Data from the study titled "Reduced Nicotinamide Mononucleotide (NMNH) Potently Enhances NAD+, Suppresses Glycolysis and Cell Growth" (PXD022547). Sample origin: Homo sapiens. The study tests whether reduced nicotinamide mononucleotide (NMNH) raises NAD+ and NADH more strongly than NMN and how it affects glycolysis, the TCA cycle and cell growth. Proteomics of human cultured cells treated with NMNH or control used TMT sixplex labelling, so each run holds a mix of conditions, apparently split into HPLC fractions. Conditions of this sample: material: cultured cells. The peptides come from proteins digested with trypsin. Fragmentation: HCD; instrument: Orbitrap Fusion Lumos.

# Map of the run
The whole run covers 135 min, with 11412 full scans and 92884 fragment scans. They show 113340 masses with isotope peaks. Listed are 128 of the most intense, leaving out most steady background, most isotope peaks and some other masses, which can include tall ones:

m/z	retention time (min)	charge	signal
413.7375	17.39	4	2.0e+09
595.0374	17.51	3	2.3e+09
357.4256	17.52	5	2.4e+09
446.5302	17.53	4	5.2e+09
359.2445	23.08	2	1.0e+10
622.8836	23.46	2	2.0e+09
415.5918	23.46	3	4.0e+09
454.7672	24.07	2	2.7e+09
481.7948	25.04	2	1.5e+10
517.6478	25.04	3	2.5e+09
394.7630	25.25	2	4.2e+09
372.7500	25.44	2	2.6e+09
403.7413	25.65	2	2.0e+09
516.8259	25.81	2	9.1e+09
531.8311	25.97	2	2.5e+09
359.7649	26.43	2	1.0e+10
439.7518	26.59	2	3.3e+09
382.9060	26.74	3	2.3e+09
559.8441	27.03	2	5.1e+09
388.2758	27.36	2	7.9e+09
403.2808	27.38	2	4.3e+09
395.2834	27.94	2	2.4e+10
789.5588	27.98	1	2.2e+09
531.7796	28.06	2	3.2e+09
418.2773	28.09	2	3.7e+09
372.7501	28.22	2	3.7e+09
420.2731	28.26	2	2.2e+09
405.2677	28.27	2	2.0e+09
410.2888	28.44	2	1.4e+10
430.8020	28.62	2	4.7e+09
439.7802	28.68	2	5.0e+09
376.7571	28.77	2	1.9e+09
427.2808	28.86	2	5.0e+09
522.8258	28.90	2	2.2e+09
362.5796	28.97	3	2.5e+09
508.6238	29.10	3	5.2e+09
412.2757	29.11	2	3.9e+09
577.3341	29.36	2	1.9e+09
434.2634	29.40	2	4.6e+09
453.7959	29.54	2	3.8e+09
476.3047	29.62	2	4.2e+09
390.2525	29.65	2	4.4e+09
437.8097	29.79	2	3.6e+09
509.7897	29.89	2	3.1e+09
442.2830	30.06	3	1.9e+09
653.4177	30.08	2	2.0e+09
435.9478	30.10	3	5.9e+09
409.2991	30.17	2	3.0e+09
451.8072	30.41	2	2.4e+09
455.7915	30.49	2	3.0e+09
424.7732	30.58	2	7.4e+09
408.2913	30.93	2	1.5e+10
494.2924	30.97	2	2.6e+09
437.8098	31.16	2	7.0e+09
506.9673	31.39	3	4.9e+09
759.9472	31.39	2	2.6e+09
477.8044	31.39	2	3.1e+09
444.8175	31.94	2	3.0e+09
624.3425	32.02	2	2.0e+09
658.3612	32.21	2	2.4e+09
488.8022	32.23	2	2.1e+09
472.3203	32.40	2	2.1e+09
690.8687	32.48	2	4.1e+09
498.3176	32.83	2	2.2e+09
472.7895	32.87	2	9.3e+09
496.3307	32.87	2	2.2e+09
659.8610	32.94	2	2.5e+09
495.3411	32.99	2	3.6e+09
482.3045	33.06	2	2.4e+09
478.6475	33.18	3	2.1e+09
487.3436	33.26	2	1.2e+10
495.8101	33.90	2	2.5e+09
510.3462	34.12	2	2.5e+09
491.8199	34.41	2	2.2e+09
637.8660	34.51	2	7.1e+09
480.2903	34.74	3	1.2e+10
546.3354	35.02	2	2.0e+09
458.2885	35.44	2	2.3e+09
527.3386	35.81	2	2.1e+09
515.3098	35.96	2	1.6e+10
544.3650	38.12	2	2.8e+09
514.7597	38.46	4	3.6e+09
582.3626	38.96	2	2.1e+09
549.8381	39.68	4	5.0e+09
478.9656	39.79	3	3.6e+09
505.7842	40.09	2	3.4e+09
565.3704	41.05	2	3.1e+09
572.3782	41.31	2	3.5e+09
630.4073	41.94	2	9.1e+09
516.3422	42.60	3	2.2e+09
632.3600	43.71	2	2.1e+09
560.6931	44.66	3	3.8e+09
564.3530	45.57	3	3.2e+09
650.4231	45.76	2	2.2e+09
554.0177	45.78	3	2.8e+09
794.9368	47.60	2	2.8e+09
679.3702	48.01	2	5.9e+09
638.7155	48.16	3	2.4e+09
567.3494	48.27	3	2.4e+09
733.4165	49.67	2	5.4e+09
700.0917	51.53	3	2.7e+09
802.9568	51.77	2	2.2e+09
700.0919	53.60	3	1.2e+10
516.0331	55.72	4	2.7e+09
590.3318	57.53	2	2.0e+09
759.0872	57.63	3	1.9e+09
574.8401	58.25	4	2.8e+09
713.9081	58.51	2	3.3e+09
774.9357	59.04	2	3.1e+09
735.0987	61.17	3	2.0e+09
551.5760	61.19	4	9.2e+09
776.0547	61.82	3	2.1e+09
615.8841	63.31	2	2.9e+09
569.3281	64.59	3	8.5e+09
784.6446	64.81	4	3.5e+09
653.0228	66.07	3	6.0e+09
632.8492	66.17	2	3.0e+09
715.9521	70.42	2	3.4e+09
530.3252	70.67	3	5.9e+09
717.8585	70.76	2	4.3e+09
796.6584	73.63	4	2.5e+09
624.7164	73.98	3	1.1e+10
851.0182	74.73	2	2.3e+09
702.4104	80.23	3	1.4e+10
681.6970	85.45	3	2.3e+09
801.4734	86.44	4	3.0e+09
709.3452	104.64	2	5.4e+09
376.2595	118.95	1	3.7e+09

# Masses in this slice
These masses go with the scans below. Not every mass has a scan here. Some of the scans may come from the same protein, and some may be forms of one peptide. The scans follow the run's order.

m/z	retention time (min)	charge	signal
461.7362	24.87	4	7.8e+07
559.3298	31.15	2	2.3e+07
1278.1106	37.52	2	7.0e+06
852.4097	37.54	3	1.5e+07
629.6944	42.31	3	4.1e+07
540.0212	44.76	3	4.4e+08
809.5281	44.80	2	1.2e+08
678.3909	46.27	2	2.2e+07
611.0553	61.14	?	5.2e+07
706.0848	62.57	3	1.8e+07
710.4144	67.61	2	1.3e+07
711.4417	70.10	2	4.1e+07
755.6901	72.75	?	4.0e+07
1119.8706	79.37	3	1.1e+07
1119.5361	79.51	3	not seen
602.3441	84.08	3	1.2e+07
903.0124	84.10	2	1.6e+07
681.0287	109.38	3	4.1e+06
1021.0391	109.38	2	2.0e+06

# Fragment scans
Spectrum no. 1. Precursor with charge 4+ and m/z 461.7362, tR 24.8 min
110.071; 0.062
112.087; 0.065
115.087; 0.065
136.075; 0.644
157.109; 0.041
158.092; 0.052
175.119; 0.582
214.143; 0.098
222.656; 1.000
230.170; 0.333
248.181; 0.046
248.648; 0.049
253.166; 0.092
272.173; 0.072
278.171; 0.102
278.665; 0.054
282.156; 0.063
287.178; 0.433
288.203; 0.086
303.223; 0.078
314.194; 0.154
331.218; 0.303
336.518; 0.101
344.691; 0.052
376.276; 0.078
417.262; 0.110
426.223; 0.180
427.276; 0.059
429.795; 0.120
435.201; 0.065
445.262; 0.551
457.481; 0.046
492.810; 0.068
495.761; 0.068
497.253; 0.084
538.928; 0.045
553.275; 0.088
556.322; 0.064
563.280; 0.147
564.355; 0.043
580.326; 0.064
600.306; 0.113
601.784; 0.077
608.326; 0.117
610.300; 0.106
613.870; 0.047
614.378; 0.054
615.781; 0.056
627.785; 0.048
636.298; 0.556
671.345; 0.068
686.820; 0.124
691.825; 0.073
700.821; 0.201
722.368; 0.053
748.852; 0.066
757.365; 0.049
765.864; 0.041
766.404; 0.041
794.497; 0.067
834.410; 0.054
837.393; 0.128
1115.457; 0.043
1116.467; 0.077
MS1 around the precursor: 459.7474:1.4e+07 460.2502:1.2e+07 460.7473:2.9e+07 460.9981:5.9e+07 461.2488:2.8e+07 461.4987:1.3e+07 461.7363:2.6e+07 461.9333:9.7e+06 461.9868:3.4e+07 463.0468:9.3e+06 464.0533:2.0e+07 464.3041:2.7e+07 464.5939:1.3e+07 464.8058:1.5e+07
Best candidate: [TMT6plex]-TNYNDRYDEIRR
Estimated confidence: 0.99
From: Large ribosomal subunit protein eL8 (RPL7A, P62424)
Fragment ions:
R-NH3 immonium	112.087
Y immonium	136.075
y_1-H2O	157.109
y_1-NH3	158.092
y_1	175.119
y_3-NH3^2	214.143
y_3^2	222.656
intact tag	230.170
y_4-H2O^2	278.171
y_4-NH3^2	278.665
y_4^2	287.178
a_1	303.223
y_2-NH3	314.194
b_1	331.218
y_7^3	336.518
y_5^2	344.691
a_2	417.262
y_6^2	426.223
y_3-NH3	427.276
internal-DRY	435.201
b_2	445.262
prec-NH3^4	457.481
y_7-NH3^2	495.761
b_6^2	497.253
y_8-NH3^2	553.275
y_4-NH3	556.322
a_3	580.326
b_3	608.326
y_9-NH3^2	610.300
b_8-NH3^2	627.785
b_8^2	636.298
y_5-NH3	671.345
b_9^2	700.821
b_4	722.368
b_10-NH3^2	748.852
b_10^2	757.365
y_6-NH3	834.410
b_5	837.393

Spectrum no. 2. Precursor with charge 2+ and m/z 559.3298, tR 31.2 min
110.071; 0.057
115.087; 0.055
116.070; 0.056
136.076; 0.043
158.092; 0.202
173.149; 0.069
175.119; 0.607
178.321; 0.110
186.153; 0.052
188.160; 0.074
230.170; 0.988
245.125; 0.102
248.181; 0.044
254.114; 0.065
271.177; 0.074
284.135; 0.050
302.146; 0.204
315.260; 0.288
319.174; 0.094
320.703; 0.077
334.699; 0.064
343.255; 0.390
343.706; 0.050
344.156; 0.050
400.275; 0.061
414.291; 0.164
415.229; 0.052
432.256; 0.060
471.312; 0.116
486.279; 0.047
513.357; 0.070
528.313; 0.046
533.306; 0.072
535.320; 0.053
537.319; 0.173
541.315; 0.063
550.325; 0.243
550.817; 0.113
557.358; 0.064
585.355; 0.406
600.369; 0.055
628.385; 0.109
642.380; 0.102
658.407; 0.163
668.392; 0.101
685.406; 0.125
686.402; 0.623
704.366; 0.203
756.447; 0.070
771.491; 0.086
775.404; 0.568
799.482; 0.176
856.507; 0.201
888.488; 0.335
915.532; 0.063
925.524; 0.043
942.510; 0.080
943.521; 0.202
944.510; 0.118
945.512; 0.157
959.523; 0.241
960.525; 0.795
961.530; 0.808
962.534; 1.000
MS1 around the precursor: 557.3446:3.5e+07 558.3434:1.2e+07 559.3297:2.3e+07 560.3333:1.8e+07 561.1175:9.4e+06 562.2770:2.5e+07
Best candidate: [TMT6plex]-LAGNTLGSR
Estimated confidence: 0.99
From: E3 ubiquitin-protein ligase UBR5 (UBR5, O95071)
Fragment ions:
y_1-NH3	158.092
y_1	175.119
intact tag	230.170
y_2-NH3	245.125
y_3-NH3	302.146
a_1	315.260
y_3	319.174
b_1	343.255
internal-AGNT	344.156
b_2	414.291
y_4-NH3	415.229
y_4	432.256
b_3	471.312
y_5	533.306
prec-H2O^2	550.325
prec-NH3^2	550.817
a_4	557.358
b_4	585.355
a_5	658.407
b_5-H2O	668.392
b_5	686.402
y_7	704.366
a_6	771.491
y_8	775.404
b_6	799.482
b_7	856.507
b_8-H2O	925.524

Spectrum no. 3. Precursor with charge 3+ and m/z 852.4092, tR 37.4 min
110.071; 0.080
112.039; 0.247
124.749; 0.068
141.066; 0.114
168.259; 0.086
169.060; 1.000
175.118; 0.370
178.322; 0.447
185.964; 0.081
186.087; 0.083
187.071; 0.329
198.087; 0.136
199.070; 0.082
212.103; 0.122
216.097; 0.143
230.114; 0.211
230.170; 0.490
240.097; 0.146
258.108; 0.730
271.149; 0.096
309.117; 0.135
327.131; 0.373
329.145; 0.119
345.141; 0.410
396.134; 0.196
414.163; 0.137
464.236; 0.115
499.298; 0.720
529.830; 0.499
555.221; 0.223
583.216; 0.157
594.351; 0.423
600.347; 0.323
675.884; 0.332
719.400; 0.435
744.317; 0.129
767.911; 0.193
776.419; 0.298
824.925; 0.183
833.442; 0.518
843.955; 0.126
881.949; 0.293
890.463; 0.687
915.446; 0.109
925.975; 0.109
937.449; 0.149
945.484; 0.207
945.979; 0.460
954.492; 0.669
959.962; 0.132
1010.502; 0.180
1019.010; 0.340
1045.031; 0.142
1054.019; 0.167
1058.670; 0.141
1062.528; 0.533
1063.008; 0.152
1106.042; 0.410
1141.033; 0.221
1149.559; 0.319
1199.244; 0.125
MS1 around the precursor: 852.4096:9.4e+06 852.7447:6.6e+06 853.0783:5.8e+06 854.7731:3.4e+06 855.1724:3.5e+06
Best candidate: [Acetyl]-SGASSSEQNNNSYETK[TMT6plex]TPNLR
Estimated confidence: 0.99
From: 6-phosphofructo-2-kinase/fructose-2,6-bisphosphatase 2 (PFKFB2, O60825)
Fragment ions:
b_2-H2O	169.060
y_1	175.118
b_2	187.071
internal-GAS-H2O	198.087
internal-PN	212.103
internal-GAS	216.097
a_3	230.114
intact tag	230.170
b_3-H2O	240.097
b_3	258.108
b_4-H2O	327.131
b_4	345.141
b_5-H2O	414.163
y_4	499.298
y_7^2	529.830
y_8^2	594.351
y_5	600.347
y_9^2	675.884
y_10^2	719.400
y_11-NH3^2	767.911
y_11^2	776.419
y_12-NH3^2	824.925
y_12^2	833.442
y_13-NH3^2	881.949
y_13^2	890.463
y_14-H2O^2	945.484
y_14-NH3^2	945.979
y_14^2	954.492
y_15-NH3^2	1010.502
y_15^2	1019.010
y_16-NH3^2	1054.019
y_16^2	1062.528
y_17^2	1106.042
y_18^2	1149.559

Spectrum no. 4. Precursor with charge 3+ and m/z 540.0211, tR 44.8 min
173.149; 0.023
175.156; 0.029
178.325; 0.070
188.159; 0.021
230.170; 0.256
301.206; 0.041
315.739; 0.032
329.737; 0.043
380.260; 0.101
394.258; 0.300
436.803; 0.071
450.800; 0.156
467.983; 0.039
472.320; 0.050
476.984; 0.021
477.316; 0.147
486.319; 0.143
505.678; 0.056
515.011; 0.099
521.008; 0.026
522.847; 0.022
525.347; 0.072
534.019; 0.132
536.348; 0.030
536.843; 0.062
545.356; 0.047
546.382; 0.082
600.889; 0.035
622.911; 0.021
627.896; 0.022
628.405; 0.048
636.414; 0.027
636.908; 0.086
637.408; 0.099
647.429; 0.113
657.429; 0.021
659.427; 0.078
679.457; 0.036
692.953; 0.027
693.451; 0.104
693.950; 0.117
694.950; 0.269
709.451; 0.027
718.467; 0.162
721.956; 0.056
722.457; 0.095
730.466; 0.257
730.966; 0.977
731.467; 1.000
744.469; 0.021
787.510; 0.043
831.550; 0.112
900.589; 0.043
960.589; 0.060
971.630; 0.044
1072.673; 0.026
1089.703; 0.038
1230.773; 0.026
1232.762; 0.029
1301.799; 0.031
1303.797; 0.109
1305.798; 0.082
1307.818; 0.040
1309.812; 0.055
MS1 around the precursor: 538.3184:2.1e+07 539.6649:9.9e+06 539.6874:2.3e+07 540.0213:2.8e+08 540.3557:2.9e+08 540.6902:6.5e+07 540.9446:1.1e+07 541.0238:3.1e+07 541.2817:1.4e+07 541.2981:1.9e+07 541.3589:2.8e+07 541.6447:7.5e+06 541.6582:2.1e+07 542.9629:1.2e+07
Best candidate: [TMT6plex]-AK[TMT6plex]ELATK[TMT6plex]LG
Estimated confidence: 0.99
From: Large ribosomal subunit protein eL8 (RPL7A, P62424)
Fragment ions:
intact tag	230.170
b_1	301.206
b_2^2	329.737
b_3^2	394.258
b_4^2	450.800
b_5-H2O^2	477.316
b_5^2	486.319
prec-H2O^3	534.019
b_6^2	536.843
y_3	546.382
y_4	647.429
y_8^2	659.427
y_5	718.467
b_3	787.510
y_6	831.550
b_4	900.589
y_7	960.589
b_5	971.630
b_6	1072.673

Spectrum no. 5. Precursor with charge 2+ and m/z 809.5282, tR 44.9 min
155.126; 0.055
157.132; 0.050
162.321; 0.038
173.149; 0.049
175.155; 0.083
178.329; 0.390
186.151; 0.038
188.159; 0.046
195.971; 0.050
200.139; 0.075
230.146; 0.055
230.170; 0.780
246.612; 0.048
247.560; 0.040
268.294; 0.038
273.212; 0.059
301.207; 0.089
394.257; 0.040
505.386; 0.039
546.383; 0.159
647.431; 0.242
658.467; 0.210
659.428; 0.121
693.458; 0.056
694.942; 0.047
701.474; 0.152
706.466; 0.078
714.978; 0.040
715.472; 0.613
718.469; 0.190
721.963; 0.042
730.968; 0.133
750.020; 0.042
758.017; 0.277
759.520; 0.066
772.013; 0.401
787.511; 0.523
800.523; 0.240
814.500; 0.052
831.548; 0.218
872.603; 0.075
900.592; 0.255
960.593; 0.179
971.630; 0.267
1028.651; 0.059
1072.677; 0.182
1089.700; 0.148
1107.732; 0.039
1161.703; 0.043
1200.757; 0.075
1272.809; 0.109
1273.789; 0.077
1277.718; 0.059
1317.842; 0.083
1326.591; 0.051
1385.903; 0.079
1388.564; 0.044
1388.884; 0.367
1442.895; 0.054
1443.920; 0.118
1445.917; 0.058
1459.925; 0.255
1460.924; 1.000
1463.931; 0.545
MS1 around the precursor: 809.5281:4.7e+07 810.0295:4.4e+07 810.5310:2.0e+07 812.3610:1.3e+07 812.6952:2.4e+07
The same neutral mass as scan 4, at another charge and at about the same time. The peaks in common include that scan's b_5, b_6, y_3, y_4, y_5, y_6, y_7 and y_8^2.
Best candidate: [TMT6plex]-AK[TMT6plex]ELATK[TMT6plex]LG
Estimated confidence: 0.99
From: Large ribosomal subunit protein eL8 (RPL7A, P62424)
Fragment ions:
intact tag	230.170
a_1	273.212
b_1	301.207
y_3	546.383
y_4	647.431
b_2	658.467
y_8^2	659.428
b_7-H2O^2	706.466
b_7^2	715.472
y_5	718.469
a_3	759.520
b_8^2	772.013
b_3	787.511
prec-H2O^2	800.523
y_6	831.548
a_4	872.603
b_4	900.592
y_7	960.593
b_5	971.630
b_6	1072.677
y_8	1317.842

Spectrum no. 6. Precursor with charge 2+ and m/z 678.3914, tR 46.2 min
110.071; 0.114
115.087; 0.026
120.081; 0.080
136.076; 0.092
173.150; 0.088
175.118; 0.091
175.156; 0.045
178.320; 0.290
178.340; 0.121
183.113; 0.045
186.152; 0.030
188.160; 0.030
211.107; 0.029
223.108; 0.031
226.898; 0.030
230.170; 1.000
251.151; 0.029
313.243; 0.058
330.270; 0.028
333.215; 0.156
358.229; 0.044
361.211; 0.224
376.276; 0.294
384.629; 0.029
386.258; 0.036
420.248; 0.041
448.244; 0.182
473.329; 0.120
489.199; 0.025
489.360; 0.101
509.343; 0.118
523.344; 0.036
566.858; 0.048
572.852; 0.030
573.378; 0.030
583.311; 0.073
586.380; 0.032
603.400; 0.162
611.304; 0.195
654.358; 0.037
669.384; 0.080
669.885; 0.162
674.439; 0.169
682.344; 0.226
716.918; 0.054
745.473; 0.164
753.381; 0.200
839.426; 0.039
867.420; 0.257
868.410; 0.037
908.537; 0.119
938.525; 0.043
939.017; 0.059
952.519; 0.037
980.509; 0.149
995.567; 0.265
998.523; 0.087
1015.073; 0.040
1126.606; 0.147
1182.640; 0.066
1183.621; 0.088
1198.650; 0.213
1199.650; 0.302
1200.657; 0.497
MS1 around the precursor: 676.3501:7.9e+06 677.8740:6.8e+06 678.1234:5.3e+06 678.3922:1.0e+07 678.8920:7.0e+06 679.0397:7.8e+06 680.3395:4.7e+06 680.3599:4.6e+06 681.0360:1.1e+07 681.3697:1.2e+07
Best candidate: [TMT6plex]-MSYAANLK[TMT6plex]
Estimated confidence: 0.99
From: E3 ubiquitin-protein ligase UBR5 (UBR5, O95071)
Fragment ions:
Y immonium	136.076
intact tag	230.170
a_1	333.215
b_1	361.211
y_1	376.276
a_2	420.248
b_2	448.244
y_2	489.360
a_3	583.311
y_3-NH3	586.380
y_3	603.400
b_3	611.304
prec-H2O^2	669.384
prec-NH3^2	669.885
y_4	674.439
b_4	682.344
y_5	745.473
b_5	753.381
a_6	839.426
b_6	867.420
y_6	908.537
b_7	980.509
y_7	995.567

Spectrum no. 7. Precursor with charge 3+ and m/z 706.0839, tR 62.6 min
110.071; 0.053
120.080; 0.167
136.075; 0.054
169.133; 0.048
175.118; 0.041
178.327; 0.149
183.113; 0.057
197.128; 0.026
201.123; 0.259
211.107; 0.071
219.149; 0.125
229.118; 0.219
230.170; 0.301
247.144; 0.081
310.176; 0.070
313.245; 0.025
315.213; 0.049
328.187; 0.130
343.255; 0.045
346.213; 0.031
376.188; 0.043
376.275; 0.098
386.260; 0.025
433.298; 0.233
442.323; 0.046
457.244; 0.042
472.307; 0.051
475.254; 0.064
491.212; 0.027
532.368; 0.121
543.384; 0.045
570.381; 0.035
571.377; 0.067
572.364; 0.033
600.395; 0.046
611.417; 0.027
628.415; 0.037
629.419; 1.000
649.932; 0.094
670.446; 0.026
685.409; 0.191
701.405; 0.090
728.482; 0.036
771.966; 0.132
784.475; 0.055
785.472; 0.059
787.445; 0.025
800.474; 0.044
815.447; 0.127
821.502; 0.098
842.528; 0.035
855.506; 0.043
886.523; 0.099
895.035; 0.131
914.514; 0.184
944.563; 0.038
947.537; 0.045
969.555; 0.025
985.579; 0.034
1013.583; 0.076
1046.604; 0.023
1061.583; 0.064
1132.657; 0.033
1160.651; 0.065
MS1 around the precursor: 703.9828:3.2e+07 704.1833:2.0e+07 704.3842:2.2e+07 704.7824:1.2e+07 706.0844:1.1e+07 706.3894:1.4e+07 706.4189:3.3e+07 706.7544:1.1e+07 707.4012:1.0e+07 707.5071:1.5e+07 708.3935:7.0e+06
Best candidate: EVVFVEDVK[TMT6plex]NVPVGK[TMT6plex]
Estimated confidence: 0.99
From: E3 ubiquitin-protein ligase UBR5 (UBR5, O95071)
Fragment ions:
F immonium	120.080
internal-VP-CO	169.133
internal-VP	197.128
a_2	201.123
b_2-H2O	211.107
internal-VF-CO	219.149
b_2	229.118
intact tag	230.170
internal-VF	247.144
b_3-H2O	310.176
y_4^2	315.213
b_3	328.187
internal-VVF	346.213
internal-FVE	376.188
y_1	376.275
y_2	433.298
b_4-H2O	457.244
internal-K[TMT6plex]N	472.307
b_4	475.254
internal-FVED	491.212
y_3	532.368
internal-VK[TMT6plex]N	571.377
internal-DVK[TMT6plex]	572.364
y_7^2	600.395
y_4	629.419
y_8^2	649.932
internal-VK[TMT6plex]NV	670.446
internal-EDVK[TMT6plex]	701.405
y_5	728.482
y_10^2	771.966
y_11^2	821.502
y_6	842.528
y_12-NH3^2	886.523
y_12^2	895.035
y_13^2	944.563

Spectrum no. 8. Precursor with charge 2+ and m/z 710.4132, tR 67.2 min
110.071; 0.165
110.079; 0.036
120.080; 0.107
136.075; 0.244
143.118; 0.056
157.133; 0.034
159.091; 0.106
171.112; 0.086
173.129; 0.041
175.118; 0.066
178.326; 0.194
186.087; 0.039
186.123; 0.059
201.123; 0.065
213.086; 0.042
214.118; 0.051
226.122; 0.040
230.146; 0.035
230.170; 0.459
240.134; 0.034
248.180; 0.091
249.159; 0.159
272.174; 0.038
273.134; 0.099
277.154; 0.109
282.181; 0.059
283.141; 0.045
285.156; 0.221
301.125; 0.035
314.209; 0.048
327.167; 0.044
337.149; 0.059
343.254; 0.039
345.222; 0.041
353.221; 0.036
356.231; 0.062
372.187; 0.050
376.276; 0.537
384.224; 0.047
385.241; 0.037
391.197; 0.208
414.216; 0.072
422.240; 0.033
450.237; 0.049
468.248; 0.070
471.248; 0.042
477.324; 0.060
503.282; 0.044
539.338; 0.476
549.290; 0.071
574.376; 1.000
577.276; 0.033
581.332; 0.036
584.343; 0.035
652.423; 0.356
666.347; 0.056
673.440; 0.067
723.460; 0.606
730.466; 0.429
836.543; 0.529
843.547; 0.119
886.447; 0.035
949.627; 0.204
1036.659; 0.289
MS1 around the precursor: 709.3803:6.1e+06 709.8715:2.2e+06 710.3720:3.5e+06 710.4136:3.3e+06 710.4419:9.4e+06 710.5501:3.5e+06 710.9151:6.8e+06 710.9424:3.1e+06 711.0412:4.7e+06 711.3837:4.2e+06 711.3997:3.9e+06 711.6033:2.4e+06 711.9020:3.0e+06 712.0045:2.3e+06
Best candidate: YLNWIGVPTK[TMT6plex]
Estimated confidence: 0.99
From: 6-phosphofructo-2-kinase/fructose-2,6-bisphosphatase 2 (PFKFB2, O60825) (or a close relative)
Fragment ions:
Y immonium	136.075
W immonium	159.091
intact tag	230.170
a_2	249.159
b_2	277.154
y_1	376.276
b_3	391.197
internal-LNW	414.216
y_2	477.324
y_3	574.376
b_4	577.276
y_4	673.440
y_5	730.466
y_6	843.547

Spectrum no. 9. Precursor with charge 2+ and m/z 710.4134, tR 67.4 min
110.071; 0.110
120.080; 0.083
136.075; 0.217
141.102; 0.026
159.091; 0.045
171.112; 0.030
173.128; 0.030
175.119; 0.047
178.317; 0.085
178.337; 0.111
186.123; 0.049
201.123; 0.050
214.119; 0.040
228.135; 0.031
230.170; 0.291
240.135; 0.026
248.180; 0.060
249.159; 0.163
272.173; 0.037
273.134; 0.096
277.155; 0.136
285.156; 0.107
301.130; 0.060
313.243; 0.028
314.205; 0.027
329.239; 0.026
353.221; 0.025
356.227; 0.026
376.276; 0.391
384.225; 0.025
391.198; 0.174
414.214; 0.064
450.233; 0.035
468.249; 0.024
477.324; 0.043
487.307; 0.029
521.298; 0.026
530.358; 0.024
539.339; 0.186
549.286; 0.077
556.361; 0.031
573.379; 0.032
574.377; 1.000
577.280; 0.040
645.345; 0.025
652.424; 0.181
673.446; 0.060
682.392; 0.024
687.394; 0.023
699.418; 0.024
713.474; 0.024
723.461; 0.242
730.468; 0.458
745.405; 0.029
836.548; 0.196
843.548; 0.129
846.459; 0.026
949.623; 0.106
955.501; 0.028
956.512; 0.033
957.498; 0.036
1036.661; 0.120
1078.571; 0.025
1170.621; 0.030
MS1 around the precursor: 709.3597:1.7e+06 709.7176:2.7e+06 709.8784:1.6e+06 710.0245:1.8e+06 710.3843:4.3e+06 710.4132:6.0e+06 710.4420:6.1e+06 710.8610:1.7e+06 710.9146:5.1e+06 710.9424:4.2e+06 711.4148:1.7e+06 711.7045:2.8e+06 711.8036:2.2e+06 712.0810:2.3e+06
Same precursor as scan 8 and at about the same time. The peaks in common include scan 8's b_3, b_4, y_1, y_2, y_3, y_4, y_5 and y_6.
Best candidate: YLNWIGVPTK[TMT6plex]
Estimated confidence: 0.99
From: 6-phosphofructo-2-kinase/fructose-2,6-bisphosphatase 2 (PFKFB2, O60825) (or a close relative)
Fragment ions:
Y immonium	136.075
W immonium	159.091
internal-IG	171.112
internal-LN	228.135
intact tag	230.170
a_2	249.159
internal-NW-CO	273.134
b_2	277.155
internal-NW	301.130
y_1	376.276
b_3	391.198
internal-LNW	414.214
y_2	477.324
a_4	549.286
y_3-H2O	556.361
y_3	574.377
b_4	577.280
y_4	673.446
y_5	730.468
y_6	843.548
b_7	846.459

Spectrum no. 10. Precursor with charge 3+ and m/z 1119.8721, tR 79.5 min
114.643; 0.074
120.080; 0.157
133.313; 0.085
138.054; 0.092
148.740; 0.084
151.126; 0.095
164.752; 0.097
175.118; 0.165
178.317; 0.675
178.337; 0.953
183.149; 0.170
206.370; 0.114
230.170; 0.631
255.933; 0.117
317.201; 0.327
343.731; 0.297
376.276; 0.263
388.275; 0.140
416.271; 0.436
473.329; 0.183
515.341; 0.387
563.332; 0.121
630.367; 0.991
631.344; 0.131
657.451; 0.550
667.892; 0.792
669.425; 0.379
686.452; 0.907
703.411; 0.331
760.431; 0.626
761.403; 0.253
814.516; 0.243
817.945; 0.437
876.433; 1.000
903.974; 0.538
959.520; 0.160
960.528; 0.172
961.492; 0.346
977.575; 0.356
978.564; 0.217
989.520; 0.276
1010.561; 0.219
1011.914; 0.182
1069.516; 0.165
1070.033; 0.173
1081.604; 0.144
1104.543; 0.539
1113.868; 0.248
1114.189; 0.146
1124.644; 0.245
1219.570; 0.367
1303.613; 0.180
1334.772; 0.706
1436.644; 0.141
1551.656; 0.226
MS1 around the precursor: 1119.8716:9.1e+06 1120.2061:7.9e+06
Best candidate: [TMT6plex]-SVVDMDLDDTDDGDDNAPLFYQPGK[TMT6plex]R as its M+1 isotope
Estimated confidence: 0.99
From: E3 ubiquitin-protein ligase UBR5 (UBR5, O95071)
Fragment ions:
F immonium	120.080
y_1	175.118
intact tag	230.170
b_1	317.201
y_4^2	343.731
a_2	388.275
b_2	416.271
b_3	515.341
b_4	630.367
y_9^2	667.892
y_4-NH3	669.425
y_4	686.452
y_10^2	703.411
y_11^2	760.431
b_5	761.403
y_5	814.516
y_12^2	817.945
b_6	876.433
y_14^2	903.974
y_15^2	961.492
y_6	977.575
b_7	989.520
y_17^2	1069.516
b_8	1104.543
prec-NH3^3	1113.868
y_7	1124.644
b_9	1219.570
y_9	1334.772

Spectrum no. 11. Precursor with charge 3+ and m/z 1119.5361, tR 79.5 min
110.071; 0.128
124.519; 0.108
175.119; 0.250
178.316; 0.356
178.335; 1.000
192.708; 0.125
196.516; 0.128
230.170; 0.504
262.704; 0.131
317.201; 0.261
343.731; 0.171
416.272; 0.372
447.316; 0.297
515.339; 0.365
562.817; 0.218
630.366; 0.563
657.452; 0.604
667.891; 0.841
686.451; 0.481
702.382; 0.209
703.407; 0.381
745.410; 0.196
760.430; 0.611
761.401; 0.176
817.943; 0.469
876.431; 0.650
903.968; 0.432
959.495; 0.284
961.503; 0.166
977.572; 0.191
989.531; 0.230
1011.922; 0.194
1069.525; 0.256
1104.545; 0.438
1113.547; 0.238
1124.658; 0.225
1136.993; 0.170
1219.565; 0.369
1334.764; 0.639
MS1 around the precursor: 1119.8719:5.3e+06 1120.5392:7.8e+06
Best candidate: [TMT6plex]-SVVDMDLDDTDDGDDNAPLFYQPGK[TMT6plex]R
Estimated confidence: 0.99
From: E3 ubiquitin-protein ligase UBR5 (UBR5, O95071)
Fragment ions:
y_1	175.119
intact tag	230.170
b_1	317.201
y_4^2	343.731
b_2	416.272
b_3	515.339
y_7^2	562.817
b_4	630.366
y_9^2	667.891
y_4	686.451
y_10^2	703.407
y_11^2	760.430
b_5	761.401
y_12^2	817.943
b_6	876.431
y_14^2	903.968
y_6	977.572
b_7	989.531
y_17^2	1069.525
b_8	1104.545
prec-H2O^3	1113.547
b_9	1219.565
y_9	1334.764

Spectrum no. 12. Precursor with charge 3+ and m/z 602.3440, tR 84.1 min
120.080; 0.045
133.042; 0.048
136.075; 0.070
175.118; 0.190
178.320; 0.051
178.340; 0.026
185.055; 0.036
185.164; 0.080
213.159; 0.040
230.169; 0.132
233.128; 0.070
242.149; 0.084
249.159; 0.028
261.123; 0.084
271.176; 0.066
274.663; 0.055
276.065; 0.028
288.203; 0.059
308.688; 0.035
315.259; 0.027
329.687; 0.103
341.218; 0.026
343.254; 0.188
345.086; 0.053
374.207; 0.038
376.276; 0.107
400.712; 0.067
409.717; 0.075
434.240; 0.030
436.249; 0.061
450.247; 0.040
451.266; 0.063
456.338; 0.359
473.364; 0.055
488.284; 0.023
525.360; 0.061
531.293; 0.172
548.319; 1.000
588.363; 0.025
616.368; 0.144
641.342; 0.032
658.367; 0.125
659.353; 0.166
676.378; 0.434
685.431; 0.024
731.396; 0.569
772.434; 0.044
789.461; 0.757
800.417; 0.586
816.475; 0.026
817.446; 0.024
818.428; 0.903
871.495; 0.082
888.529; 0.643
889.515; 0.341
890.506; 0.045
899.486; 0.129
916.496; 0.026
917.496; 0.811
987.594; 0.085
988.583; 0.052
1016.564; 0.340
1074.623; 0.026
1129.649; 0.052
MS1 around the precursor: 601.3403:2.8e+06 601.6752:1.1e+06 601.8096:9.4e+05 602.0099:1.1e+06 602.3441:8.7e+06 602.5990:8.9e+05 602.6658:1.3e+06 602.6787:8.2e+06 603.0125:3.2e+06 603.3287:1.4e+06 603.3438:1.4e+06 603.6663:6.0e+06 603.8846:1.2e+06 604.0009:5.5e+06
Best candidate: [TMT6plex]-LLC[Carbamidomethyl]DSVVLQPYLR
Estimated confidence: 0.99
From: E3 ubiquitin-protein ligase UBR5 (UBR5, O95071)
Fragment ions:
C(cam) immonium	133.042
Y immonium	136.075
y_1	175.118
internal-VL-CO	185.164
internal-VL	213.159
intact tag	230.169
internal-PY-CO	233.128
internal-LQ	242.149
internal-PY	261.123
y_2-NH3	271.176
y_4^2	274.663
internal-C[Carbamidomethyl]D	276.065
y_2	288.203
a_1	315.259
internal-VLQ	341.218
b_1	343.254
internal-PYL	374.207
y_3-NH3	434.240
y_3	451.266
b_2	456.338
y_4-NH3	531.293
y_4	548.319
b_3	616.368
y_5-NH3	659.353
y_5	676.378
b_4	731.396
y_6-NH3	772.434
y_6	789.461
b_5-H2O	800.417
b_5	818.428
y_7-NH3	871.495
y_7	888.529
b_6-H2O	899.486
b_6	917.496
y_8	987.594
b_7	1016.564
y_9	1074.623
b_8	1129.649

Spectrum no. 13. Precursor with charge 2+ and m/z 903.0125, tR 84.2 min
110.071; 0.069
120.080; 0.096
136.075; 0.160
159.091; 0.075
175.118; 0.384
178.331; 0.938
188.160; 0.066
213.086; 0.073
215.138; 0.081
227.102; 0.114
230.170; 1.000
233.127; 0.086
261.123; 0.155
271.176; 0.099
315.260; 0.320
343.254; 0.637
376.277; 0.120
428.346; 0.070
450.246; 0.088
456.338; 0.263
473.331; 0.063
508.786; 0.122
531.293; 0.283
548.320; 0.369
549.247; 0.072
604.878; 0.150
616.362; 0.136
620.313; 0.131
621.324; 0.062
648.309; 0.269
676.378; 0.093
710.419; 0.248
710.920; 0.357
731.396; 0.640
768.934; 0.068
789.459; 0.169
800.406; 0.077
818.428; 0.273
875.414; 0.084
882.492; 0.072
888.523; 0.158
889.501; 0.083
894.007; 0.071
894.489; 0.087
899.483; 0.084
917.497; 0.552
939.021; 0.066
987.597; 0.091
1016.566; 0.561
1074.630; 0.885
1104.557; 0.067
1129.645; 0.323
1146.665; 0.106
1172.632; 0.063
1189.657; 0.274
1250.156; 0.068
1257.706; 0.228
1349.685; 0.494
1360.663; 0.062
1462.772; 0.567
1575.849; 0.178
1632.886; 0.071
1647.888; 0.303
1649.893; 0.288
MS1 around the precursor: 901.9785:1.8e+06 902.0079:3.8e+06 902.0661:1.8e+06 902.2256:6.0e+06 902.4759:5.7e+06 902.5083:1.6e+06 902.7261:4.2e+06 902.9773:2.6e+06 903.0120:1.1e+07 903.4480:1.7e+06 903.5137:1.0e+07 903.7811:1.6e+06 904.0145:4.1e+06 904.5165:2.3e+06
Same neutral mass as scan 12, in a different charge state and at about the same time. Recurring here: that scan's b_8, y_1, y_4, y_5, y_6, y_7, y_8 and y_9.
Best candidate: [TMT6plex]-LLC[Carbamidomethyl]DSVVLQPYLR
Estimated confidence: 0.99
From: E3 ubiquitin-protein ligase UBR5 (UBR5, O95071)
Fragment ions:
Y immonium	136.075
y_1	175.118
intact tag	230.170
internal-PY-CO	233.127
internal-PY	261.123
y_2-NH3	271.176
a_1	315.260
b_1	343.254
a_2	428.346
b_2	456.338
y_4-NH3	531.293
y_4	548.320
y_5	676.378
b_4	731.396
y_6	789.459
b_5	818.428
y_7	888.523
a_6	889.501
prec-H2O^2	894.007
b_6-H2O	899.483
b_6	917.497
y_8	987.597
b_7	1016.566
y_9	1074.630
b_8	1129.645
y_10-NH3	1172.632
y_10	1189.657
b_9	1257.706
y_11	1349.685
y_12	1462.772

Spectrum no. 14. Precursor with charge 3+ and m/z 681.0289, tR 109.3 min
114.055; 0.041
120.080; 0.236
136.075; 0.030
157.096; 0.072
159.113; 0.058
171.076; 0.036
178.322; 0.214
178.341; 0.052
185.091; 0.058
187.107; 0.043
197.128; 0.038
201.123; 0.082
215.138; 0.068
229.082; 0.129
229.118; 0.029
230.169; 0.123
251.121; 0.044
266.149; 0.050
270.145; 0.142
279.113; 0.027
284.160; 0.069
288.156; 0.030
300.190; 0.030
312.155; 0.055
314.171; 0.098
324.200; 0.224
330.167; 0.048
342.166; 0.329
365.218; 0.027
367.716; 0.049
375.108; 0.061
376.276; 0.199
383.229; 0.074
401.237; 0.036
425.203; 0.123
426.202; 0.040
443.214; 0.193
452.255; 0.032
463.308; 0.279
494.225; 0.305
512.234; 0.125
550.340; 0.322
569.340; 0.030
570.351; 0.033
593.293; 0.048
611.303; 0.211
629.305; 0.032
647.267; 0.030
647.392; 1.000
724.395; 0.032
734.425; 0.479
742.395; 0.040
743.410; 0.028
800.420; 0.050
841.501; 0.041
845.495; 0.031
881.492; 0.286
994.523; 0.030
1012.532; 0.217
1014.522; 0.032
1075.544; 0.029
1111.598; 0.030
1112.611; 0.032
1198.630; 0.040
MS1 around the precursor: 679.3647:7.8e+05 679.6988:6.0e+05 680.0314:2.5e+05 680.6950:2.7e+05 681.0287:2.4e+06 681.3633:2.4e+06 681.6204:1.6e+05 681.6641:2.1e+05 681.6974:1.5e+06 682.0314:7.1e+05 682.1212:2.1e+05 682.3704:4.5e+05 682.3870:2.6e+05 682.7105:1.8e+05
Best candidate: [Acetyl]-ADLTSVLTSVMFSPSSK[TMT6plex]
Estimated confidence: 0.99
From: Isoform 2 of RNA-binding protein Musashi homolog 2 (MSI2, Q96DH6-2)
Fragment ions:
b_1	114.055
F immonium	120.080
internal-SP-CO	157.096
internal-SV-CO	159.113
internal-SP	185.091
internal-SV	187.107
internal-LT-H2O	197.128
internal-DL-CO	201.123
internal-LT	215.138
b_2	229.082
internal-DL	229.118
intact tag	230.169
internal-TSV-H2O	270.145
internal-TSV	288.156
internal-SVL	300.190
internal-DLT-H2O	312.155
a_3	314.171
y_4^2	324.200
internal-DLT	330.167
b_3	342.166
y_5^2	367.716
y_1	376.276
internal-LTSV	401.237
b_4-H2O	425.203
b_4	443.214
y_2	463.308
b_5-H2O	512.234
y_3	550.340
b_6-H2O	611.303
y_4	647.392
y_5	734.425
b_7	742.395
y_6	881.492
y_7-H2O	994.523
y_7	1012.532
y_8	1111.598
y_8+i	1112.611
y_9	1198.630

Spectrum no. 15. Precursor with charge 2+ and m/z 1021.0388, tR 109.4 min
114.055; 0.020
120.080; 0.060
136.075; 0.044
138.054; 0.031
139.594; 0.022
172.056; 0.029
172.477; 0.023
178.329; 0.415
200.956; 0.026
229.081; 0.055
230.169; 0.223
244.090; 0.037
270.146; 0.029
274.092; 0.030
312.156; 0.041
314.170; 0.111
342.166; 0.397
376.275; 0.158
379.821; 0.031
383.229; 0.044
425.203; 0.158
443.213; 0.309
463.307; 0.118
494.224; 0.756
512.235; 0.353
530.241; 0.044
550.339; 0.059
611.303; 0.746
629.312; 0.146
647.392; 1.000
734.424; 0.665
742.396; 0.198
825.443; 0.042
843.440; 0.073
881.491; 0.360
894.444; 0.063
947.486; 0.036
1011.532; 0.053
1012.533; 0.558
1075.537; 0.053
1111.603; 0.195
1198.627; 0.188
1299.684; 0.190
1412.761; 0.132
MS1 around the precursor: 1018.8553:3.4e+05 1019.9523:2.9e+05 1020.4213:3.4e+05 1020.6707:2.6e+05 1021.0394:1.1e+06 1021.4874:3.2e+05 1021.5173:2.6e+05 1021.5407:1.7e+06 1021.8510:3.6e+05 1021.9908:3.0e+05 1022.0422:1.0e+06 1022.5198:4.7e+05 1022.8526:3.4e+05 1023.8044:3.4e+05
The same neutral mass as scan 14, at another charge and at about the same time. Shared peaks include that scan's y_2, y_3, y_4, y_5, y_6, y_7, y_8 and y_9.
Best candidate: [Acetyl]-ADLTSVLTSVMFSPSSK[TMT6plex]
Estimated confidence: 0.99
From: Isoform 2 of RNA-binding protein Musashi homolog 2 (MSI2, Q96DH6-2)
Fragment ions:
b_1	114.055
F immonium	120.080
b_2	229.081
intact tag	230.169
a_3	314.170
b_3	342.166
y_1	376.275
b_4-H2O	425.203
b_4	443.213
y_2	463.307
b_5-H2O	512.235
b_5	530.241
y_3	550.339
b_6-H2O	611.303
b_6	629.312
y_4	647.392
y_5	734.424
b_7	742.396
b_8	843.440
y_6	881.491
b_10-H2O	1011.532
y_7	1012.533
y_8	1111.603
y_9	1198.627
y_10	1299.684
y_11	1412.761

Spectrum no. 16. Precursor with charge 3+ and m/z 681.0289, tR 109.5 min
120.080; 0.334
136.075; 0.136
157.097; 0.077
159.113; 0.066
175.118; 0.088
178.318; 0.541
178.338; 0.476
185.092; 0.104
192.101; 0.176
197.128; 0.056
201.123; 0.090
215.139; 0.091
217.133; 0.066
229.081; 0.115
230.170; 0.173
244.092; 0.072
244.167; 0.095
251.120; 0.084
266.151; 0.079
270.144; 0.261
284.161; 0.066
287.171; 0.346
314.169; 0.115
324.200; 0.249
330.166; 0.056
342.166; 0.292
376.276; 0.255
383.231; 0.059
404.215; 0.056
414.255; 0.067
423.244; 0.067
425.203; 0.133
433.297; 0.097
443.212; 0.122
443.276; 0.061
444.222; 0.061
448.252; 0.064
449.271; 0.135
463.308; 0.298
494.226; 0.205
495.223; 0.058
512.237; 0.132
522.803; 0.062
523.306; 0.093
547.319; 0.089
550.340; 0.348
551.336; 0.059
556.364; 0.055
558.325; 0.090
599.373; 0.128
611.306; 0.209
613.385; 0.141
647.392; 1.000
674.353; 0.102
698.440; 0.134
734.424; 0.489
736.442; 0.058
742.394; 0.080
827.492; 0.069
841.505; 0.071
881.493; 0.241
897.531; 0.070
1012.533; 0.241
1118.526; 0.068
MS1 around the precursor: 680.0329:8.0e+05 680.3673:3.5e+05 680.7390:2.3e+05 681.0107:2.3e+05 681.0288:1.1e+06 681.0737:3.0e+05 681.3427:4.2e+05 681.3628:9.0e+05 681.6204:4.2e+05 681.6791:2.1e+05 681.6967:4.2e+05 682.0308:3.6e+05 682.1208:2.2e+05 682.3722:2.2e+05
The same precursor as scan 14 and at about the same time. Shared peaks include scan 14's y_1, y_2, y_3, y_4, y_4^2, y_5, y_6 and y_7.
Best candidate: [Acetyl]-ADLTSVLTSVMFSPSSK[TMT6plex]
Estimated confidence: 0.99
From: Isoform 2 of RNA-binding protein Musashi homolog 2 (MSI2, Q96DH6-2)
Fragment ions:
F immonium	120.080
internal-SP-CO	157.097
internal-SP	185.092
internal-LT-H2O	197.128
internal-LT	215.139
b_2	229.081
intact tag	230.170
a_3	314.169
y_4^2	324.200
internal-DLT	330.166
b_3	342.166
y_1	376.276
b_4-H2O	425.203
b_4	443.212
y_2	463.308
b_5-H2O	512.237
y_3	550.340
b_6-H2O	611.306
y_4	647.392
y_5	734.424
b_7	742.394
y_6	881.493
y_7	1012.533

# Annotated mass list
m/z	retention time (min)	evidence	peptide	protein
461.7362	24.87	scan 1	[TMT6plex]-TNYNDRYDEIRR	RPL7A
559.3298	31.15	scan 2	[TMT6plex]-LAGNTLGSR	UBR5
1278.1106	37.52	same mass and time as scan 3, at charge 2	[Acetyl]-SGASSSEQNNNSYETK[TMT6plex]TPNLR	PFKFB2
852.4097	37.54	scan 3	[Acetyl]-SGASSSEQNNNSYETK[TMT6plex]TPNLR	PFKFB2
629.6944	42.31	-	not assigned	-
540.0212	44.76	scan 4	[TMT6plex]-AK[TMT6plex]ELATK[TMT6plex]LG	RPL7A
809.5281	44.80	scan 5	[TMT6plex]-AK[TMT6plex]ELATK[TMT6plex]LG	RPL7A
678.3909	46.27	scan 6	[TMT6plex]-MSYAANLK[TMT6plex]	UBR5
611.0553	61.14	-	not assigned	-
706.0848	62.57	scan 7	EVVFVEDVK[TMT6plex]NVPVGK[TMT6plex]	UBR5
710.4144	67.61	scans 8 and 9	YLNWIGVPTK[TMT6plex]	PFKFB2 (or a close relative)
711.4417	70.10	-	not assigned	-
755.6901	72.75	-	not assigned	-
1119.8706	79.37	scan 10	[TMT6plex]-SVVDMDLDDTDDGDDNAPLFYQPGK[TMT6plex]R as its M+1 isotope	UBR5
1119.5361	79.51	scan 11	[TMT6plex]-SVVDMDLDDTDDGDDNAPLFYQPGK[TMT6plex]R	UBR5
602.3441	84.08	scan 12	[TMT6plex]-LLC[Carbamidomethyl]DSVVLQPYLR	UBR5
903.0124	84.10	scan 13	[TMT6plex]-LLC[Carbamidomethyl]DSVVLQPYLR	UBR5
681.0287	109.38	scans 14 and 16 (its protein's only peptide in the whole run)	[Acetyl]-ADLTSVLTSVMFSPSSK[TMT6plex]	MSI2 (rests on one peptide)
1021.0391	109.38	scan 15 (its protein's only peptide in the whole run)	[Acetyl]-ADLTSVLTSVMFSPSSK[TMT6plex]	MSI2 (rests on one peptide)

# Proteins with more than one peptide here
- Scans 1, 4 and 5: 2 peptides of Large ribosomal subunit protein eL8 (RPL7A, P62424). These scans cover residues 224-235 and 258-266 of its 266 residues.
- Scans 2, 6, 7, 10, 11, 12 and 13: 5 peptides of E3 ubiquitin-protein ligase UBR5 (UBR5, O95071). These scans cover residues 123-131, 655-669, 1091-1103, 2102-2109 and 2486-2511 of its 2799 residues.
- Scans 3, 8 and 9: 2 peptides of 6-phosphofructo-2-kinase/fructose-2,6-bisphosphatase 2 (PFKFB2, O60825). These scans cover residues 2-22 and 61-70 of its 505 residues. 1 of the peptides could also come from a close relative.